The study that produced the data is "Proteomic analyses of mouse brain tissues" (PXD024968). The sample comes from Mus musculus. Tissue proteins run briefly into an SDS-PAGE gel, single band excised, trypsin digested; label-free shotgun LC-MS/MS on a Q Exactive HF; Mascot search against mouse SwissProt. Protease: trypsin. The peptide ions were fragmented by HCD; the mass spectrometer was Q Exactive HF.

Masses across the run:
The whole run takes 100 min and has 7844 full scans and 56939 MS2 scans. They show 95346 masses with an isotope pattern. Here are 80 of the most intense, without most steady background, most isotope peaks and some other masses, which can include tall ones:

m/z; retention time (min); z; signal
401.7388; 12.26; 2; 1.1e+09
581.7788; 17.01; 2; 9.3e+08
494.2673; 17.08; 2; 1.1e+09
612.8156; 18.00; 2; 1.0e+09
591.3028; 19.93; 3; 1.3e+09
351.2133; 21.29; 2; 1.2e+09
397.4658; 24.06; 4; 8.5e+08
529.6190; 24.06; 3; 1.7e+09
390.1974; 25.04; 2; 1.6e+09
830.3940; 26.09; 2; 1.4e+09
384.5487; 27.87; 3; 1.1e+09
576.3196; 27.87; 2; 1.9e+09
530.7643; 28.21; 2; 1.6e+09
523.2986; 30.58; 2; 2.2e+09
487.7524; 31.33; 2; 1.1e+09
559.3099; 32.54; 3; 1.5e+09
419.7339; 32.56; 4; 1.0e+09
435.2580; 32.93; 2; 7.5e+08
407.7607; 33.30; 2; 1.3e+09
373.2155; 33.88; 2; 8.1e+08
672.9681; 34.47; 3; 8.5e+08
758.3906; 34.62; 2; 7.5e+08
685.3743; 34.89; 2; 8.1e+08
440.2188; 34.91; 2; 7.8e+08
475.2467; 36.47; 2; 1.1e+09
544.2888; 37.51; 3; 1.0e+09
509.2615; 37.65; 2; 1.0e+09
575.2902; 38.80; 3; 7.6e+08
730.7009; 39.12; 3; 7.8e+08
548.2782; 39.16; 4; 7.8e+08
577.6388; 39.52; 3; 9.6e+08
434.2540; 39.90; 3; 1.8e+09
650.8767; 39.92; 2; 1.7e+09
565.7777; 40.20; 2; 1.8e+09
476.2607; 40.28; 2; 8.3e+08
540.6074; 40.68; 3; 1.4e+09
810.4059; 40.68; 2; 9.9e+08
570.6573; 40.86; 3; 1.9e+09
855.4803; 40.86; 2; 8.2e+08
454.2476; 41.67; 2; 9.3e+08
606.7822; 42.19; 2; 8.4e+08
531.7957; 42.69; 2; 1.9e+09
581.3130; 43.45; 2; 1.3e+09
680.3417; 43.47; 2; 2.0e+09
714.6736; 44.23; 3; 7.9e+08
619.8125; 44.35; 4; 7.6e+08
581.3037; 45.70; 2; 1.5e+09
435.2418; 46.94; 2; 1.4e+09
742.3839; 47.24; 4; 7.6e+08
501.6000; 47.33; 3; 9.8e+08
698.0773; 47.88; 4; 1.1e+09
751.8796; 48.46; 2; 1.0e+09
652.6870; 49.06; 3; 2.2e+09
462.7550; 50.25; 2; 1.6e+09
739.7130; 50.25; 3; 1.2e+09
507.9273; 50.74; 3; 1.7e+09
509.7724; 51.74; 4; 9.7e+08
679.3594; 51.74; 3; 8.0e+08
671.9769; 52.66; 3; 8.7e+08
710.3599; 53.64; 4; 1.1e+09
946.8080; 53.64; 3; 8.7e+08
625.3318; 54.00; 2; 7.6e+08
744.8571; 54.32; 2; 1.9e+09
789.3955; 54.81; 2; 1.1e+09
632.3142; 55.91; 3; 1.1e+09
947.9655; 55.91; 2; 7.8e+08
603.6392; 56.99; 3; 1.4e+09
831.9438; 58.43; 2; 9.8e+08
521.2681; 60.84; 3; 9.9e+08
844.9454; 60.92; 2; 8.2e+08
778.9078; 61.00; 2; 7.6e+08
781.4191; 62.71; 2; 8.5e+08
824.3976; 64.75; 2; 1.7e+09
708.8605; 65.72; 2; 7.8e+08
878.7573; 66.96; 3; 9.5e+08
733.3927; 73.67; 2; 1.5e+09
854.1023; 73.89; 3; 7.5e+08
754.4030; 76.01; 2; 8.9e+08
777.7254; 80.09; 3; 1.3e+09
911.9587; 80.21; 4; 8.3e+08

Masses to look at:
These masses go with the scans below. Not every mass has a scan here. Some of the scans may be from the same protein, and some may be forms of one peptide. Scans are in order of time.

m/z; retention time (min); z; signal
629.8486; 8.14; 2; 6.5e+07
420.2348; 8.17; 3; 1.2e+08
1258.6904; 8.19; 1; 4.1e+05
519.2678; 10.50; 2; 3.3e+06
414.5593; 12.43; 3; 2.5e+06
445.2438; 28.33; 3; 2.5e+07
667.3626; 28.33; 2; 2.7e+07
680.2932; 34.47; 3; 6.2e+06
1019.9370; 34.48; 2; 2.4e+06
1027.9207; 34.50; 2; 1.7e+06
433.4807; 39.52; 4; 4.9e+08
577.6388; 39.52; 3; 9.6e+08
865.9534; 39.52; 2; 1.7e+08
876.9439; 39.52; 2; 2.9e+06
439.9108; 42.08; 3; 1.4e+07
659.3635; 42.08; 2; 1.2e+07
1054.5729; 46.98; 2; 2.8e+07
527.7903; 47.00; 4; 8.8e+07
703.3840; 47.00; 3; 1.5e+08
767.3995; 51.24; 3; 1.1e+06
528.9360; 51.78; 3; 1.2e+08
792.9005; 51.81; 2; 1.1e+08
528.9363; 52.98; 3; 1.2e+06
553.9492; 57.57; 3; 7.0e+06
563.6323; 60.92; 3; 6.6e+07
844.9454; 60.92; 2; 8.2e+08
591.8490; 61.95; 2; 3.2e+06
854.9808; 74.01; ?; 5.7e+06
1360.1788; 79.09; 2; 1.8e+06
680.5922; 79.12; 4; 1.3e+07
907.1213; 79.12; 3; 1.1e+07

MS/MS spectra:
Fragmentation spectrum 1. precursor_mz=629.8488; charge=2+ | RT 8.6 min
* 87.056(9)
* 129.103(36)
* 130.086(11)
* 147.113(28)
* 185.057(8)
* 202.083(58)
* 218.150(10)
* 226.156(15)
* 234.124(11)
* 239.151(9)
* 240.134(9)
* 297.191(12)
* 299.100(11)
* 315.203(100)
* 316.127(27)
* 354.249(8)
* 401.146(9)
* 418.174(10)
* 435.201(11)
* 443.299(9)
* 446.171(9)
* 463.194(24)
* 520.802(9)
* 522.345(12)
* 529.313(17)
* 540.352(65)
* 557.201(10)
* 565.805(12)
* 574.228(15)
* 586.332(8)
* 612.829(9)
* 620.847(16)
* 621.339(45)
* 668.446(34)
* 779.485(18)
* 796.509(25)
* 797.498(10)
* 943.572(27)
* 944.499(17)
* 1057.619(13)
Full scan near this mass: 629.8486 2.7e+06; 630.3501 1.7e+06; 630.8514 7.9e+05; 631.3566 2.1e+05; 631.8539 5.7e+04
What each peak is: 87.056 immonium N; 129.103 y1-H2O; 130.086 y1-NH3; 147.113 y1; 185.057 b2-NH3; 202.083 b2; 218.150 y2; 226.156 internal KP; 297.191 y3-H2O; 299.100 b3-NH3; 315.203 y3; 316.127 b3; 354.249 internal KPK; 435.201 a4; 443.299 y4; 446.171 b4-NH3; 463.194 b4; 520.802 y9-NH3(2+); 529.313 y9(2+); 540.352 y5; 574.228 b5-NH3; 586.332 y10(2+); 620.847 prec-H2O(2+); 621.339 prec-NH3(2+); 668.446 y6; 779.485 y7-NH3; 796.509 y7; 943.572 y8; 944.499 b8; 1057.619 y9
Leading candidate: SNNFQKPKPAK
Conf.: near certain
Not ruled out: none close

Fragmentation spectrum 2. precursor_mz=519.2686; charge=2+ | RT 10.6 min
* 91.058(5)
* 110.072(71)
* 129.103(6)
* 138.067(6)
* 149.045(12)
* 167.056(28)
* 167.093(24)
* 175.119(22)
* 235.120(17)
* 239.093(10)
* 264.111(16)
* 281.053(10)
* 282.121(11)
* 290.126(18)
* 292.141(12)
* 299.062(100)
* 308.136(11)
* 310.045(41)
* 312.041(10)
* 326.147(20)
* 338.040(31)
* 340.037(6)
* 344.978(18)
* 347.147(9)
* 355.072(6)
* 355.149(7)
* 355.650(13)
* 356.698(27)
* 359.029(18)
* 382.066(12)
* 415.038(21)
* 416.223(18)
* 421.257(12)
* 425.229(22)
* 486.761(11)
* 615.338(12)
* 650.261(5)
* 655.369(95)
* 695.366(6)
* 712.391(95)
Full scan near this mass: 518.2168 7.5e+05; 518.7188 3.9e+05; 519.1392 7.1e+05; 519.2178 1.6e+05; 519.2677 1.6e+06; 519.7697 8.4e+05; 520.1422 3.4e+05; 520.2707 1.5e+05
What each peak is: 110.072 immonium H; 175.119 y1; 308.136 b3-H2O; 326.147 b3; 356.698 y5(2+); 421.257 y3; 425.229 y6(2+); 615.338 y4; 695.366 y5-NH3; 712.391 y5
Leading candidate: STHPH[+57.0215]FVR
Conf.: likely
Not ruled out: none close

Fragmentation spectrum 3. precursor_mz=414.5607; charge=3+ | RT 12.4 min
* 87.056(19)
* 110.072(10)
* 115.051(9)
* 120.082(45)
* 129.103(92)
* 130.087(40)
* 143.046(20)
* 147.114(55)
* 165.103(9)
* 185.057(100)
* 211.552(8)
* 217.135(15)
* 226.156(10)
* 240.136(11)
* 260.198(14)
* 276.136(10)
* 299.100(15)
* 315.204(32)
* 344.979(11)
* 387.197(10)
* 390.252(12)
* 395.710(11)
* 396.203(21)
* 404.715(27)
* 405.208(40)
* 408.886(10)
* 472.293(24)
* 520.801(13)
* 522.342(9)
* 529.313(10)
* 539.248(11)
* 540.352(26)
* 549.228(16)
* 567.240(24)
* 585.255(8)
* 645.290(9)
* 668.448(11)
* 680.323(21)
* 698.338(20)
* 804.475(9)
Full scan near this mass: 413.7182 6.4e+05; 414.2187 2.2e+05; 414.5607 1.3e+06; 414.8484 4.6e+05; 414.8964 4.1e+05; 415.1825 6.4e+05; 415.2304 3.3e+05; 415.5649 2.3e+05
Relative to scan 1, this peptide measures about 17.02 Da lighter. The peaks in common include scan 1's y1, y3, y5, y6 and y9(2+). Shifted by that mass: that scan's b2 to 185.057, b3 to 299.100.
What each peak is: 87.056 immonium N; 120.082 immonium F; 129.103 y1-H2O; 130.087 y1-NH3; 147.114 y1; 185.057 b2; 226.156 internal KP; 276.136 internal FQ; 299.100 b3; 315.204 y3; 408.886 prec-NH3(3+); 472.293 y8(2+); 520.801 y9-NH3(2+); 529.313 y9(2+); 540.352 y5; 668.448 y6
Leading candidate: SN[-17.0265]NFQKPKPAK
Conf.: likely
Not ruled out: SNN[-17.0265]FQKPKPAK - long shot

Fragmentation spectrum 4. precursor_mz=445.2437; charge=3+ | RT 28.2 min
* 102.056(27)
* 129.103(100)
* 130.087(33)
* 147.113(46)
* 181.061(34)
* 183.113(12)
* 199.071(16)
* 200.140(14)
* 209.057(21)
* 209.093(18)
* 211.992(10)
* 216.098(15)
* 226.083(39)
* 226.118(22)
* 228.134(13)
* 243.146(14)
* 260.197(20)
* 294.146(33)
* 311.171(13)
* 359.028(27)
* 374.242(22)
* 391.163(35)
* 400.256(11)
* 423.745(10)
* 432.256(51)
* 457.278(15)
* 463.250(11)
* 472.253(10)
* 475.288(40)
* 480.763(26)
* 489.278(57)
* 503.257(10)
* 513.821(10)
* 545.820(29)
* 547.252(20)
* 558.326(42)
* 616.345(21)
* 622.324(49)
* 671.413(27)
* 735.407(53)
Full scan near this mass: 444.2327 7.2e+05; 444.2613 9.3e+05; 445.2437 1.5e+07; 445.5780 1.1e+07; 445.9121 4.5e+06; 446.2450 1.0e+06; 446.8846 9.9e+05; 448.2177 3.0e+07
What each peak is: 102.056 a1; 129.103 y1-H2O; 130.087 y1-NH3; 147.113 y1; 200.140 internal NL-CO; 216.098 a2; 226.083 b2-H2O; 228.134 internal NL; 243.146 internal NK; 260.197 y2; 374.242 y3; 400.256 y7-CH4SO(2+); 423.745 y7-NH3(2+); 432.256 y7(2+); 457.278 y4-H2O; 475.288 y4; 480.763 y8-NH3(2+); 489.278 y8(2+); 513.821 y9-CH4SO(2+); 545.820 y9(2+); 558.326 y5-CH4SO; 622.324 y5; 671.413 y6-CH4SO; 735.407 y6
Leading candidate: ENLNKLM[+15.9949]TNLK
Conf.: near certain
Not ruled out: none close

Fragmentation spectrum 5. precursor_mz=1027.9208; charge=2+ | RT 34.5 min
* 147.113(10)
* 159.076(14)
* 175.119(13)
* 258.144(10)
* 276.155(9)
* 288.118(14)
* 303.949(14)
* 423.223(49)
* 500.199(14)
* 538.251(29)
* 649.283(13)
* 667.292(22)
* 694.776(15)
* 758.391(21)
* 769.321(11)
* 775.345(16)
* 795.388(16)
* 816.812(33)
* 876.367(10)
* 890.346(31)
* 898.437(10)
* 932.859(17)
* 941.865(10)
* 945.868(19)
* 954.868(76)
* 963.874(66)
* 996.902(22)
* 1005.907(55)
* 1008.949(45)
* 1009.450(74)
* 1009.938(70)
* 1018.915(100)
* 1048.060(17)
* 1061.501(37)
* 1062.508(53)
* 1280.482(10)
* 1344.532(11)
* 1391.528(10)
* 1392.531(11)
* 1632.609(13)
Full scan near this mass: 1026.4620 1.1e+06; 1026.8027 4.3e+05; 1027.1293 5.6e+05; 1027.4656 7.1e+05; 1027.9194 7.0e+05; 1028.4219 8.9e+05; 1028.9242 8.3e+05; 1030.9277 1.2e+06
What each peak is: none made
Leading candidate: no peptide assigned

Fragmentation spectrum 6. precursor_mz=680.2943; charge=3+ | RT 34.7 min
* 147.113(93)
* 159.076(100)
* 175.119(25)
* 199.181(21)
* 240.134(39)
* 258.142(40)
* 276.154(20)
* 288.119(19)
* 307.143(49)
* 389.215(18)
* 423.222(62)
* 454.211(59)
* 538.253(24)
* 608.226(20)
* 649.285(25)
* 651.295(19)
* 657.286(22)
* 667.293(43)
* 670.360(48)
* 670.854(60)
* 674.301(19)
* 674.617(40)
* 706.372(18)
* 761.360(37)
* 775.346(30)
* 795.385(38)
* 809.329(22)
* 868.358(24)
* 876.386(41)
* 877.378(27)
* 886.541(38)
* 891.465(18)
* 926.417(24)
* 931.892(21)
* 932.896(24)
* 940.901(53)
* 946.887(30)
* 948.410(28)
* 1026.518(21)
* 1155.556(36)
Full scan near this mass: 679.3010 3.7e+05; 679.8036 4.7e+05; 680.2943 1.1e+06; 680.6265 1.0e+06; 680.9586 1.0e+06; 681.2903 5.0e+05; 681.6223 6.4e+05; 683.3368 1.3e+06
What each peak is: 147.113 y1; 159.076 b2; 258.142 y2-H2O; 276.154 y2; 288.119 b3; 423.222 y3; 538.253 y4; 649.285 y5-H2O; 667.293 y5; 674.301 prec-H2O(3+); 674.617 prec-NH3(3+); 795.385 y6; 876.386 y14(2+); 926.417 y7; 931.892 y15-H2O(2+); 940.901 y15(2+); 946.887 b16(2+)
Leading candidate: SAETEKEMANMKEDFEK + a sodium ion in place of a proton (+21.982 Da) (site open)
Conf.: very likely
Not ruled out: none close

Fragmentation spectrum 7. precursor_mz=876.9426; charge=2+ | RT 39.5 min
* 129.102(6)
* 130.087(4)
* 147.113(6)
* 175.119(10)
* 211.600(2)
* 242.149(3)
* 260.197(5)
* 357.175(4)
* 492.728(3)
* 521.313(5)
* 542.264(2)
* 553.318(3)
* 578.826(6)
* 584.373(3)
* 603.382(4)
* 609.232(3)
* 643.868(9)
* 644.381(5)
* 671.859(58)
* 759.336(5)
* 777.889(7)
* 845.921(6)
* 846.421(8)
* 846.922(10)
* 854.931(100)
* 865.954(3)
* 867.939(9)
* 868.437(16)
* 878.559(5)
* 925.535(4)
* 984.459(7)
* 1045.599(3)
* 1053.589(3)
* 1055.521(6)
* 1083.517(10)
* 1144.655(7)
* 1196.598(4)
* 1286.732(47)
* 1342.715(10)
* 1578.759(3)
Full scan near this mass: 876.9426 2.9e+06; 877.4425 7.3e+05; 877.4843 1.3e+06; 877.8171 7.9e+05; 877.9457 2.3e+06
What each peak is: 175.119 y1; 553.318 y4; 609.232 b6; 777.889 y13(2+); 867.939 prec-H2O(2+); 868.437 prec-NH3(2+); 878.559 y7; 1144.655 y9; 1578.759 b14
Leading candidate: TPGAMEHELVLHQLR plus a sodium ion in place of a proton (+21.982 Da), site not determined
Conf.: toss-up
Not ruled out: none close

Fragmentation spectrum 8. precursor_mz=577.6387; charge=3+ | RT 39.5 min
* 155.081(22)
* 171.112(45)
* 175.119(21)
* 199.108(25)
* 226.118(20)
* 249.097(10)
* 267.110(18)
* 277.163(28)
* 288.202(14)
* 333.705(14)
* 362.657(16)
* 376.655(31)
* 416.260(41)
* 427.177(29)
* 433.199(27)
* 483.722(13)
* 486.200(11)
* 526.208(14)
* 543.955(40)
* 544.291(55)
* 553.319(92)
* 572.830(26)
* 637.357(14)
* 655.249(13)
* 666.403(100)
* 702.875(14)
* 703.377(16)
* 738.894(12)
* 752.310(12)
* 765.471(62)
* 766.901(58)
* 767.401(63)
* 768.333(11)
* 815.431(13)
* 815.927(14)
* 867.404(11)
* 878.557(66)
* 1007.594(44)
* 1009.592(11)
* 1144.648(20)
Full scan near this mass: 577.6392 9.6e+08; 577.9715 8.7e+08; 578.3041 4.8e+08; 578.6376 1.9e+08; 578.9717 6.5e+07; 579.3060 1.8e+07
What each peak is: 155.081 internal PG; 171.112 a2; 175.119 y1; 199.108 b2; 226.118 internal PGA; 249.097 internal EH-H2O; 267.110 internal EH; 277.163 y4(2+); 288.202 y2; 333.705 y5(2+); 362.657 b7(2+); 416.260 y3; 427.177 b8(2+); 483.722 b9(2+); 486.200 internal PGAME; 543.955 y14(3+); 544.291 y14(3+) 13C; 553.319 y4; 572.830 y9(2+); 637.357 y10(2+); 666.403 y5; 702.875 y11(2+); 703.377 y11(2+) 13C; 765.471 y6; 766.901 y13(2+); 767.401 y13(2+) 13C; 815.431 y14(2+); 815.927 y14(2+) 13C; 878.557 y7; 1007.594 y8; 1144.648 y9
Leading candidate: TPGAMEHELVLHQLR
Conf.: near certain
Not ruled out: none close

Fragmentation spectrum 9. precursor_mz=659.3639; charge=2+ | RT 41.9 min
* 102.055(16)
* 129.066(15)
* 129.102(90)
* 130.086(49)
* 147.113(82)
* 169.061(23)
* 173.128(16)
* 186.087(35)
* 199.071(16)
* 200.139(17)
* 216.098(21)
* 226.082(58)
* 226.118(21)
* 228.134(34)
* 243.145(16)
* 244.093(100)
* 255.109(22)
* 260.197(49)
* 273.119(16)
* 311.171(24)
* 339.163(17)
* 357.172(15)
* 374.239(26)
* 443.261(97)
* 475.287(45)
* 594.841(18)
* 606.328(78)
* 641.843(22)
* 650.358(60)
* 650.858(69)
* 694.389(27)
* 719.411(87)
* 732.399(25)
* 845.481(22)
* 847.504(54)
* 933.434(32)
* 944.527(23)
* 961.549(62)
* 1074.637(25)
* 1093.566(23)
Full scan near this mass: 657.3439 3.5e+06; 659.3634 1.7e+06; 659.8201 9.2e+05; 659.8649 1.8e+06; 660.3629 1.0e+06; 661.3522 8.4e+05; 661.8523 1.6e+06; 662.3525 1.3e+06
Relative to scan 4, this peptide measures about 16.00 Da lighter. Recurring here: scan 4's y1, y2, y3 and y4. Shifted by that mass: that scan's y5 to 606.328, y6 to 719.411.
What each peak is: 102.055 a1; 129.102 y1-H2O; 130.086 y1-NH3; 147.113 y1; 200.139 internal NL-CO; 216.098 a2; 226.082 b2-H2O; 228.134 internal NL; 243.145 internal NK; 244.093 b2; 260.197 y2; 339.163 b3-H2O; 374.239 y3; 475.287 y4; 594.841 y10(2+); 606.328 y5; 650.358 prec-H2O(2+); 650.858 prec-H2O(2+) 13C; 694.389 b6-H2O; 719.411 y6; 847.504 y7; 944.527 y8-NH3; 961.549 y8; 1074.637 y9
Leading candidate: ENLNKLMTNLK
Conf.: near certain
Not ruled out: none close

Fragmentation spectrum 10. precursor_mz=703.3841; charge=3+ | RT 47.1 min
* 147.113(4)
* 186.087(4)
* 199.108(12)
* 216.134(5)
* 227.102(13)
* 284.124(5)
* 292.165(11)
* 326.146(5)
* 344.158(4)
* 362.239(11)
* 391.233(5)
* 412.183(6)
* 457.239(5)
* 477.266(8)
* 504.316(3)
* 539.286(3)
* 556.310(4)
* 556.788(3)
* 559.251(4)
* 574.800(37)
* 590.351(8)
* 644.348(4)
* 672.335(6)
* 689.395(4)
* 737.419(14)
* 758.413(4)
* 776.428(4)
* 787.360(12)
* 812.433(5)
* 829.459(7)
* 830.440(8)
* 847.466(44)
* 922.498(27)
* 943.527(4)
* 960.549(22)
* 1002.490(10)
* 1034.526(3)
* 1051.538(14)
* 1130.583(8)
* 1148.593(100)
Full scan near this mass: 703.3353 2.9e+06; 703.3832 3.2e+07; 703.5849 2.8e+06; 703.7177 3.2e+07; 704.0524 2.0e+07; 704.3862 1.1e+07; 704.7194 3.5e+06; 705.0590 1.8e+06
What each peak is: 147.113 y1; 186.087 internal NA; 199.108 internal PE-CO; 216.134 internal SK; 227.102 internal PE; 284.124 internal PEG; 292.165 b2; 344.158 internal NASA; 362.239 y3; 391.233 b3; 412.183 internal PEGQ; 477.266 y4; 504.316 b4; 559.251 internal PEGQF; 574.800 y10(2+); 590.351 y5; 672.335 internal PEGQFI; 689.395 b6; 737.419 y6; 758.413 b7-H2O; 776.428 b7; 829.459 b8-H2O; 830.440 b8-NH3; 847.466 b8; 922.498 y8; 943.527 b9-NH3; 960.549 b9; 1051.538 y9; 1130.583 y10-H2O; 1148.593 y10
Leading candidate: YKVLNASAIPEGQFIDSKK
Conf.: near certain
Not ruled out: none close

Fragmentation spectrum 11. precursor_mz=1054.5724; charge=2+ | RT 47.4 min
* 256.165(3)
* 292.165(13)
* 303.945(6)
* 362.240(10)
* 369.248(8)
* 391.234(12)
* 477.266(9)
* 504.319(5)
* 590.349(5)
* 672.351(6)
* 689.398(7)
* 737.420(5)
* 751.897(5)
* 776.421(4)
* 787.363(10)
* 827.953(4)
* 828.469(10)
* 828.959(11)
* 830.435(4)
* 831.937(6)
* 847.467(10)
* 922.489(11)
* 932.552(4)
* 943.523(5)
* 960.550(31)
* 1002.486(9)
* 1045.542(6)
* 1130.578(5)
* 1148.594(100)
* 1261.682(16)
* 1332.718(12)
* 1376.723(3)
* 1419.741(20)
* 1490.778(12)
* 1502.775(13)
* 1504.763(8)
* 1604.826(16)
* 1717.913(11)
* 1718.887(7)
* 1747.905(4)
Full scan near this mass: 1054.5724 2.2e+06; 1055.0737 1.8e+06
The same neutral mass as scan 10, in a different charge state and at about the same time. Recurring here: scan 10's b6, b8, b9, y3, y4, y5, y6 and y10.
What each peak is: 292.165 b2; 362.240 y3; 391.234 b3; 477.266 y4; 504.319 b4; 590.349 y5; 689.398 b6; 737.420 y6; 830.435 b8-NH3; 847.467 b8; 932.552 a9; 943.523 b9-NH3; 960.550 b9; 1130.578 y10-H2O; 1148.594 y10; 1261.682 y11; 1332.718 y12; 1419.741 y13; 1490.778 y14; 1604.826 y15; 1717.913 y16
Leading candidate: YKVLNASAIPEGQFIDSKK
Conf.: near certain
Not ruled out: none close

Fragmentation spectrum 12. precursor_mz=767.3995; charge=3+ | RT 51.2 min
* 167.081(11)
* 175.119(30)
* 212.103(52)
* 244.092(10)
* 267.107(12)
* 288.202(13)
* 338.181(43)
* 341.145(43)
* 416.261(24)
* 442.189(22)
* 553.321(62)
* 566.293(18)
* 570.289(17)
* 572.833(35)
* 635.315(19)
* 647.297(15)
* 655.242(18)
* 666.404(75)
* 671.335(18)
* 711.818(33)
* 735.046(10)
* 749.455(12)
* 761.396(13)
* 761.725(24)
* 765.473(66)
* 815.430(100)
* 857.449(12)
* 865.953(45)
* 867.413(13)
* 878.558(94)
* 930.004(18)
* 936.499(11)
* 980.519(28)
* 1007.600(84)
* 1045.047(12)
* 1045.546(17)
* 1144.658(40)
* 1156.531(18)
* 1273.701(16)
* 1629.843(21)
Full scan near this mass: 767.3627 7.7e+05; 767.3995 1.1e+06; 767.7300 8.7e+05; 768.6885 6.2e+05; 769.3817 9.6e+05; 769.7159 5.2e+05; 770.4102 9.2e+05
Compared with scan 8, this peptide measures about 569.28 Da heavier. Recurring here: that scan's y4, y5, y6, y7, y8, y9, y9(2+) and y14(2+). Shifted by that mass, divided by the ion's charge: that scan's b7(2+) to 647.297 (b12(2+) here), b8(2+) to 711.818 (b13(2+) here).
What each peak is: 175.119 y1; 212.103 b2; 244.092 internal NE; 267.107 internal EH; 288.202 y2; 341.145 b3; 416.261 y3; 442.189 b4; 553.321 y4; 570.289 b5; 572.833 y9(2+); 647.297 b12(2+); 666.404 y5; 671.335 b6; 711.818 b13(2+); 735.046 y19(3+); 761.396 prec-H2O(3+); 761.725 prec-NH3(3+); 765.473 y6; 815.430 y14(2+); 865.953 y15(2+); 878.558 y7; 930.004 y16(2+); 980.519 y17(2+); 1007.600 y8; 1045.047 y18(2+); 1045.546 y18(2+) 13C; 1144.658 y9; 1156.531 b11; 1273.701 y10; 1629.843 y14
Leading candidate: PNETKTPGAMEHELVLHQLR
Conf.: near certain
Not ruled out: none close

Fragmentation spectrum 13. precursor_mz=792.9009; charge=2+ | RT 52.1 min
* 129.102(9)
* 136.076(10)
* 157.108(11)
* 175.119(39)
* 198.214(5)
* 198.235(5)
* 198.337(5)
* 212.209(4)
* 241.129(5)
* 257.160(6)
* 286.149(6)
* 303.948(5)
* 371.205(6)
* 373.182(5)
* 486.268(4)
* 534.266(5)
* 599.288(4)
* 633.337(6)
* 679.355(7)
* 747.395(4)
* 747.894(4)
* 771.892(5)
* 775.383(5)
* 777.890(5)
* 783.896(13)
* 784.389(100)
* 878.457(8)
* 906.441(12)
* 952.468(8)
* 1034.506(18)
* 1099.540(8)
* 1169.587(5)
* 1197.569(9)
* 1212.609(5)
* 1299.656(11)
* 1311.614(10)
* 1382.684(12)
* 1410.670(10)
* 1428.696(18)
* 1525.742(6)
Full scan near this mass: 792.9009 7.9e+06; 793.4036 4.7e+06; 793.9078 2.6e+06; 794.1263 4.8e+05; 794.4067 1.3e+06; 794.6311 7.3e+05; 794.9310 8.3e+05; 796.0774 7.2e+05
What each peak is: 136.076 immonium Y; 157.108 y1-H2O; 175.119 y1; 257.160 y2-NH3; 286.149 b2; 371.205 y3-NH3; 373.182 b3; 486.268 b4; 534.266 y4-NH3; 599.288 b9(2+); 633.337 b5; 679.355 y5; 783.896 prec-H2O(2+); 784.389 prec-NH3(2+); 878.457 a7; 906.441 b7; 952.468 y7; 1034.506 b8; 1099.540 y8; 1197.569 b9; 1212.609 y9; 1299.656 y10; 1311.614 b10; 1382.684 a11; 1410.670 b11; 1428.696 y11
Leading candidate: RESIFC[+57.0215]IQYNVR
Conf.: near certain
Not ruled out: none close

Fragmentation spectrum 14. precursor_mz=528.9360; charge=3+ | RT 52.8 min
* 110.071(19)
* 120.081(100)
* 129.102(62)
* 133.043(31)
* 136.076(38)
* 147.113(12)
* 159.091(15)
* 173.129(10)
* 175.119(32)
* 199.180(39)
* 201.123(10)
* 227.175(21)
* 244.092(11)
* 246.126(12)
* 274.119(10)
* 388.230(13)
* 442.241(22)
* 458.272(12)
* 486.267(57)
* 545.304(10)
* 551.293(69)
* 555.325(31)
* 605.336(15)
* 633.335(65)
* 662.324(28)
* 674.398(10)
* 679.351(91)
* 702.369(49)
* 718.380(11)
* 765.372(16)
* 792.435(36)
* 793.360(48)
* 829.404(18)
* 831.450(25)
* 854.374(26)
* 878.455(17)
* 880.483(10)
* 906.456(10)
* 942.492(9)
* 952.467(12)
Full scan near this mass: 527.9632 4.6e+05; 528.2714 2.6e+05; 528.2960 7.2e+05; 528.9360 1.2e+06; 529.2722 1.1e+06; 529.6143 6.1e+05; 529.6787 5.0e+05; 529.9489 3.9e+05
Same neutral mass as scan 13, at another charge. The peaks in common include that scan's b4, b5, b7, y1, y5 and y7.
What each peak is: 120.081 immonium F; 133.043 immonium C(cam); 136.076 immonium Y; 173.129 internal SI-CO; 175.119 y1; 201.123 internal SI; 246.126 internal C[+57.0215]I-CO; 274.119 internal C[+57.0215]I; 388.230 y3; 458.272 a4; 486.267 b4; 551.293 y4; 605.336 a5; 633.335 b5; 662.324 y5-NH3; 679.351 y5; 765.372 a6; 792.435 y6; 793.360 b6; 878.455 a7; 906.456 b7; 952.467 y7
Leading candidate: RESIFC[+57.0215]IQYNVR
Conf.: near certain
Not ruled out: none close

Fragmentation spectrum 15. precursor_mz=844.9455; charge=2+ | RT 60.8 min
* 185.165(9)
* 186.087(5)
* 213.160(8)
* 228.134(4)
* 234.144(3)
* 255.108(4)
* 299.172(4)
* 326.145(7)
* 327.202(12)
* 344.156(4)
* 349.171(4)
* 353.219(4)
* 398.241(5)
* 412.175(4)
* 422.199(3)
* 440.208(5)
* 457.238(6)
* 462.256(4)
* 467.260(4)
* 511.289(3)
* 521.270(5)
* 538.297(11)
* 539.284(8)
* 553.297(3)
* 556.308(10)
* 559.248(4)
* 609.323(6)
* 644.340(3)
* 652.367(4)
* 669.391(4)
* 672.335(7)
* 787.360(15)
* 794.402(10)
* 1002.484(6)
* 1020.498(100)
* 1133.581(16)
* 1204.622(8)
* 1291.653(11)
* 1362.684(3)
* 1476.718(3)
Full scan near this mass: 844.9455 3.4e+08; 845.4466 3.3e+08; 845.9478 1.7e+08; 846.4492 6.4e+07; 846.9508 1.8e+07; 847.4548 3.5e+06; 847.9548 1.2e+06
What each peak is: 185.165 a2; 186.087 internal NA; 213.160 b2; 228.134 internal LN; 234.144 y2; 299.172 internal LNA; 327.202 b3; 344.156 internal NASA; 349.171 y3; 398.241 b4; 462.256 y4; 467.260 b5-H2O; 538.297 b6-H2O; 539.284 b6-NH3; 556.308 b6; 559.248 internal PEGQF; 609.323 y5; 652.367 b7-NH3; 669.391 b7; 672.335 internal PEGQFI; 794.402 y7; 1002.484 y9-H2O; 1020.498 y9; 1133.581 y10; 1204.622 y11; 1291.653 y12; 1362.684 y13; 1476.718 y14
Leading candidate: VLNASAIPEGQFIDSK
Conf.: near certain
Not ruled out: none close

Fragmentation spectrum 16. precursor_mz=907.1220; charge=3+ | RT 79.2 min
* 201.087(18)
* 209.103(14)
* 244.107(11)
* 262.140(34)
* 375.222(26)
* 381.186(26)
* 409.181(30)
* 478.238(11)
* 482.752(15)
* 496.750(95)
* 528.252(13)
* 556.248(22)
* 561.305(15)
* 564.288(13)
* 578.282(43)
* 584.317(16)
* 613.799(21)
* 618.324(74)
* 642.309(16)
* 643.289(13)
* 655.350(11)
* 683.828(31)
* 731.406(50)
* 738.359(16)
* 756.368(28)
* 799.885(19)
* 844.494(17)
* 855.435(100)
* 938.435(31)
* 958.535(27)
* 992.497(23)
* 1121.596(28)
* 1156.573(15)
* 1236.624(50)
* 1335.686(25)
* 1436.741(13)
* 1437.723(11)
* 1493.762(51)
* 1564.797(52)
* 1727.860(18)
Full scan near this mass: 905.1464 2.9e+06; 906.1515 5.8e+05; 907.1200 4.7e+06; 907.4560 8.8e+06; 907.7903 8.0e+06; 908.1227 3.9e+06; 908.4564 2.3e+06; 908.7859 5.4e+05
What each peak is: 201.087 b2; 209.103 internal AH; 244.107 internal GW; 262.140 y2; 375.222 y3; 381.186 a4; 409.181 b4; 496.750 b9(2+); 528.252 a5; 556.248 b5; 561.305 y4; 578.282 b10(2+); 613.799 b11(2+); 618.324 y5; 642.309 b12(2+); 643.289 b6; 683.828 b13-H2O(2+); 731.406 y6; 738.359 b7-H2O; 756.368 b7; 799.885 b15(2+); 844.494 y7; 855.435 b8; 938.435 b17(2+); 958.535 y8; 992.497 b9; 1121.596 y9; 1236.624 y10; 1335.686 y11; 1436.741 y12; 1493.762 y13; 1564.797 y14; 1727.860 y15
Leading candidate: AEAHFSLVHYAGTVDYNIIGWLDK
Conf.: near certain
Not ruled out: none close

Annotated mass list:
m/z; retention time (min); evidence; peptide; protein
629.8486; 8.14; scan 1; SNNFQKPKPAK; Myh4 (or a close relative)
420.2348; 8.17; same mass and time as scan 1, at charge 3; SNNFQKPKPAK; Myh4 (or a close relative)
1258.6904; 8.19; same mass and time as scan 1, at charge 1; SNNFQKPKPAK; Myh4 (or a close relative)
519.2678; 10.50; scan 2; STHPH[+57.0215]FVR (uncertain); Myh4 (or a close relative), if the peptide is right
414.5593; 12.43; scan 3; SN[-17.0265]NFQKPKPAK (uncertain); Myh4 (or a close relative), if the peptide is right
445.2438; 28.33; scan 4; ENLNKLM[+15.9949]TNLK; Myh4 (or a close relative)
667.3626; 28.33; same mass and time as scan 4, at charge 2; ENLNKLM[+15.9949]TNLK; Myh4 (or a close relative)
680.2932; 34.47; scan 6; SAETEKEMANMKEDFEK with a sodium ion in place of a proton (+21.982 Da); the site is not settled; Myh4
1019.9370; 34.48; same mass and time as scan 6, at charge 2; SAETEKEMANMKEDFEK with a sodium ion in place of a proton (+21.982 Da); the site is not settled; Myh4
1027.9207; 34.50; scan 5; not assigned; -
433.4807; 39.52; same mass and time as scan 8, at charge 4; TPGAMEHELVLHQLR; Myh4 (or a close relative)
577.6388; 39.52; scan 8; TPGAMEHELVLHQLR; Myh4 (or a close relative)
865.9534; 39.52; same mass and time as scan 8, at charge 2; TPGAMEHELVLHQLR; Myh4 (or a close relative)
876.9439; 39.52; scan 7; TPGAMEHELVLHQLR and a sodium ion in place of a proton (+21.982 Da), position not fixed by the fragments (only a guess); Myh4 (or a close relative), if the peptide is right
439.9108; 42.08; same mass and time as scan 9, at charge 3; ENLNKLMTNLK; Myh4 (or a close relative)
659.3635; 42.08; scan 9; ENLNKLMTNLK; Myh4 (or a close relative)
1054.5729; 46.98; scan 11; YKVLNASAIPEGQFIDSKK; Myh4 (or a close relative)
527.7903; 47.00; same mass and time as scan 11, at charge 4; YKVLNASAIPEGQFIDSKK; Myh4 (or a close relative)
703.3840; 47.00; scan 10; YKVLNASAIPEGQFIDSKK; Myh4 (or a close relative)
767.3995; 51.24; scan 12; PNETKTPGAMEHELVLHQLR; Myh4 (or a close relative)
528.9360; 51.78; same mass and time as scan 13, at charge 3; RESIFC[+57.0215]IQYNVR; Myh4 (or a close relative)
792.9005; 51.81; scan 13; RESIFC[+57.0215]IQYNVR; Myh4 (or a close relative)
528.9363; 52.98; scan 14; RESIFC[+57.0215]IQYNVR; Myh4 (or a close relative)
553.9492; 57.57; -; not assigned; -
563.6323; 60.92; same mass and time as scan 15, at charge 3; VLNASAIPEGQFIDSK; Myh4 (or a close relative)
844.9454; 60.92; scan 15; VLNASAIPEGQFIDSK; Myh4 (or a close relative)
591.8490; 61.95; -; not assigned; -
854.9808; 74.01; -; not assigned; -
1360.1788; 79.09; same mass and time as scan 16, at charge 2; AEAHFSLVHYAGTVDYNIIGWLDK; Myh4
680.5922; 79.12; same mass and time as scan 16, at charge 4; AEAHFSLVHYAGTVDYNIIGWLDK; Myh4
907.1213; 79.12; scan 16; AEAHFSLVHYAGTVDYNIIGWLDK; Myh4

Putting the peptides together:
- Scans 1, 4, 6, 8, 9, 10, 11, 12, 13, 14, 15 and 16: 9 peptides of Myosin-4 (Myh4, Q5SX39). These scans cover residues 563-573, 576-599, 657-667, 679-698, 726-744, 812-823 and 846-862 of its 1939 residues. 7 of the peptides could also come from a close relative. Scans 2, 3 and 7 may belong here too.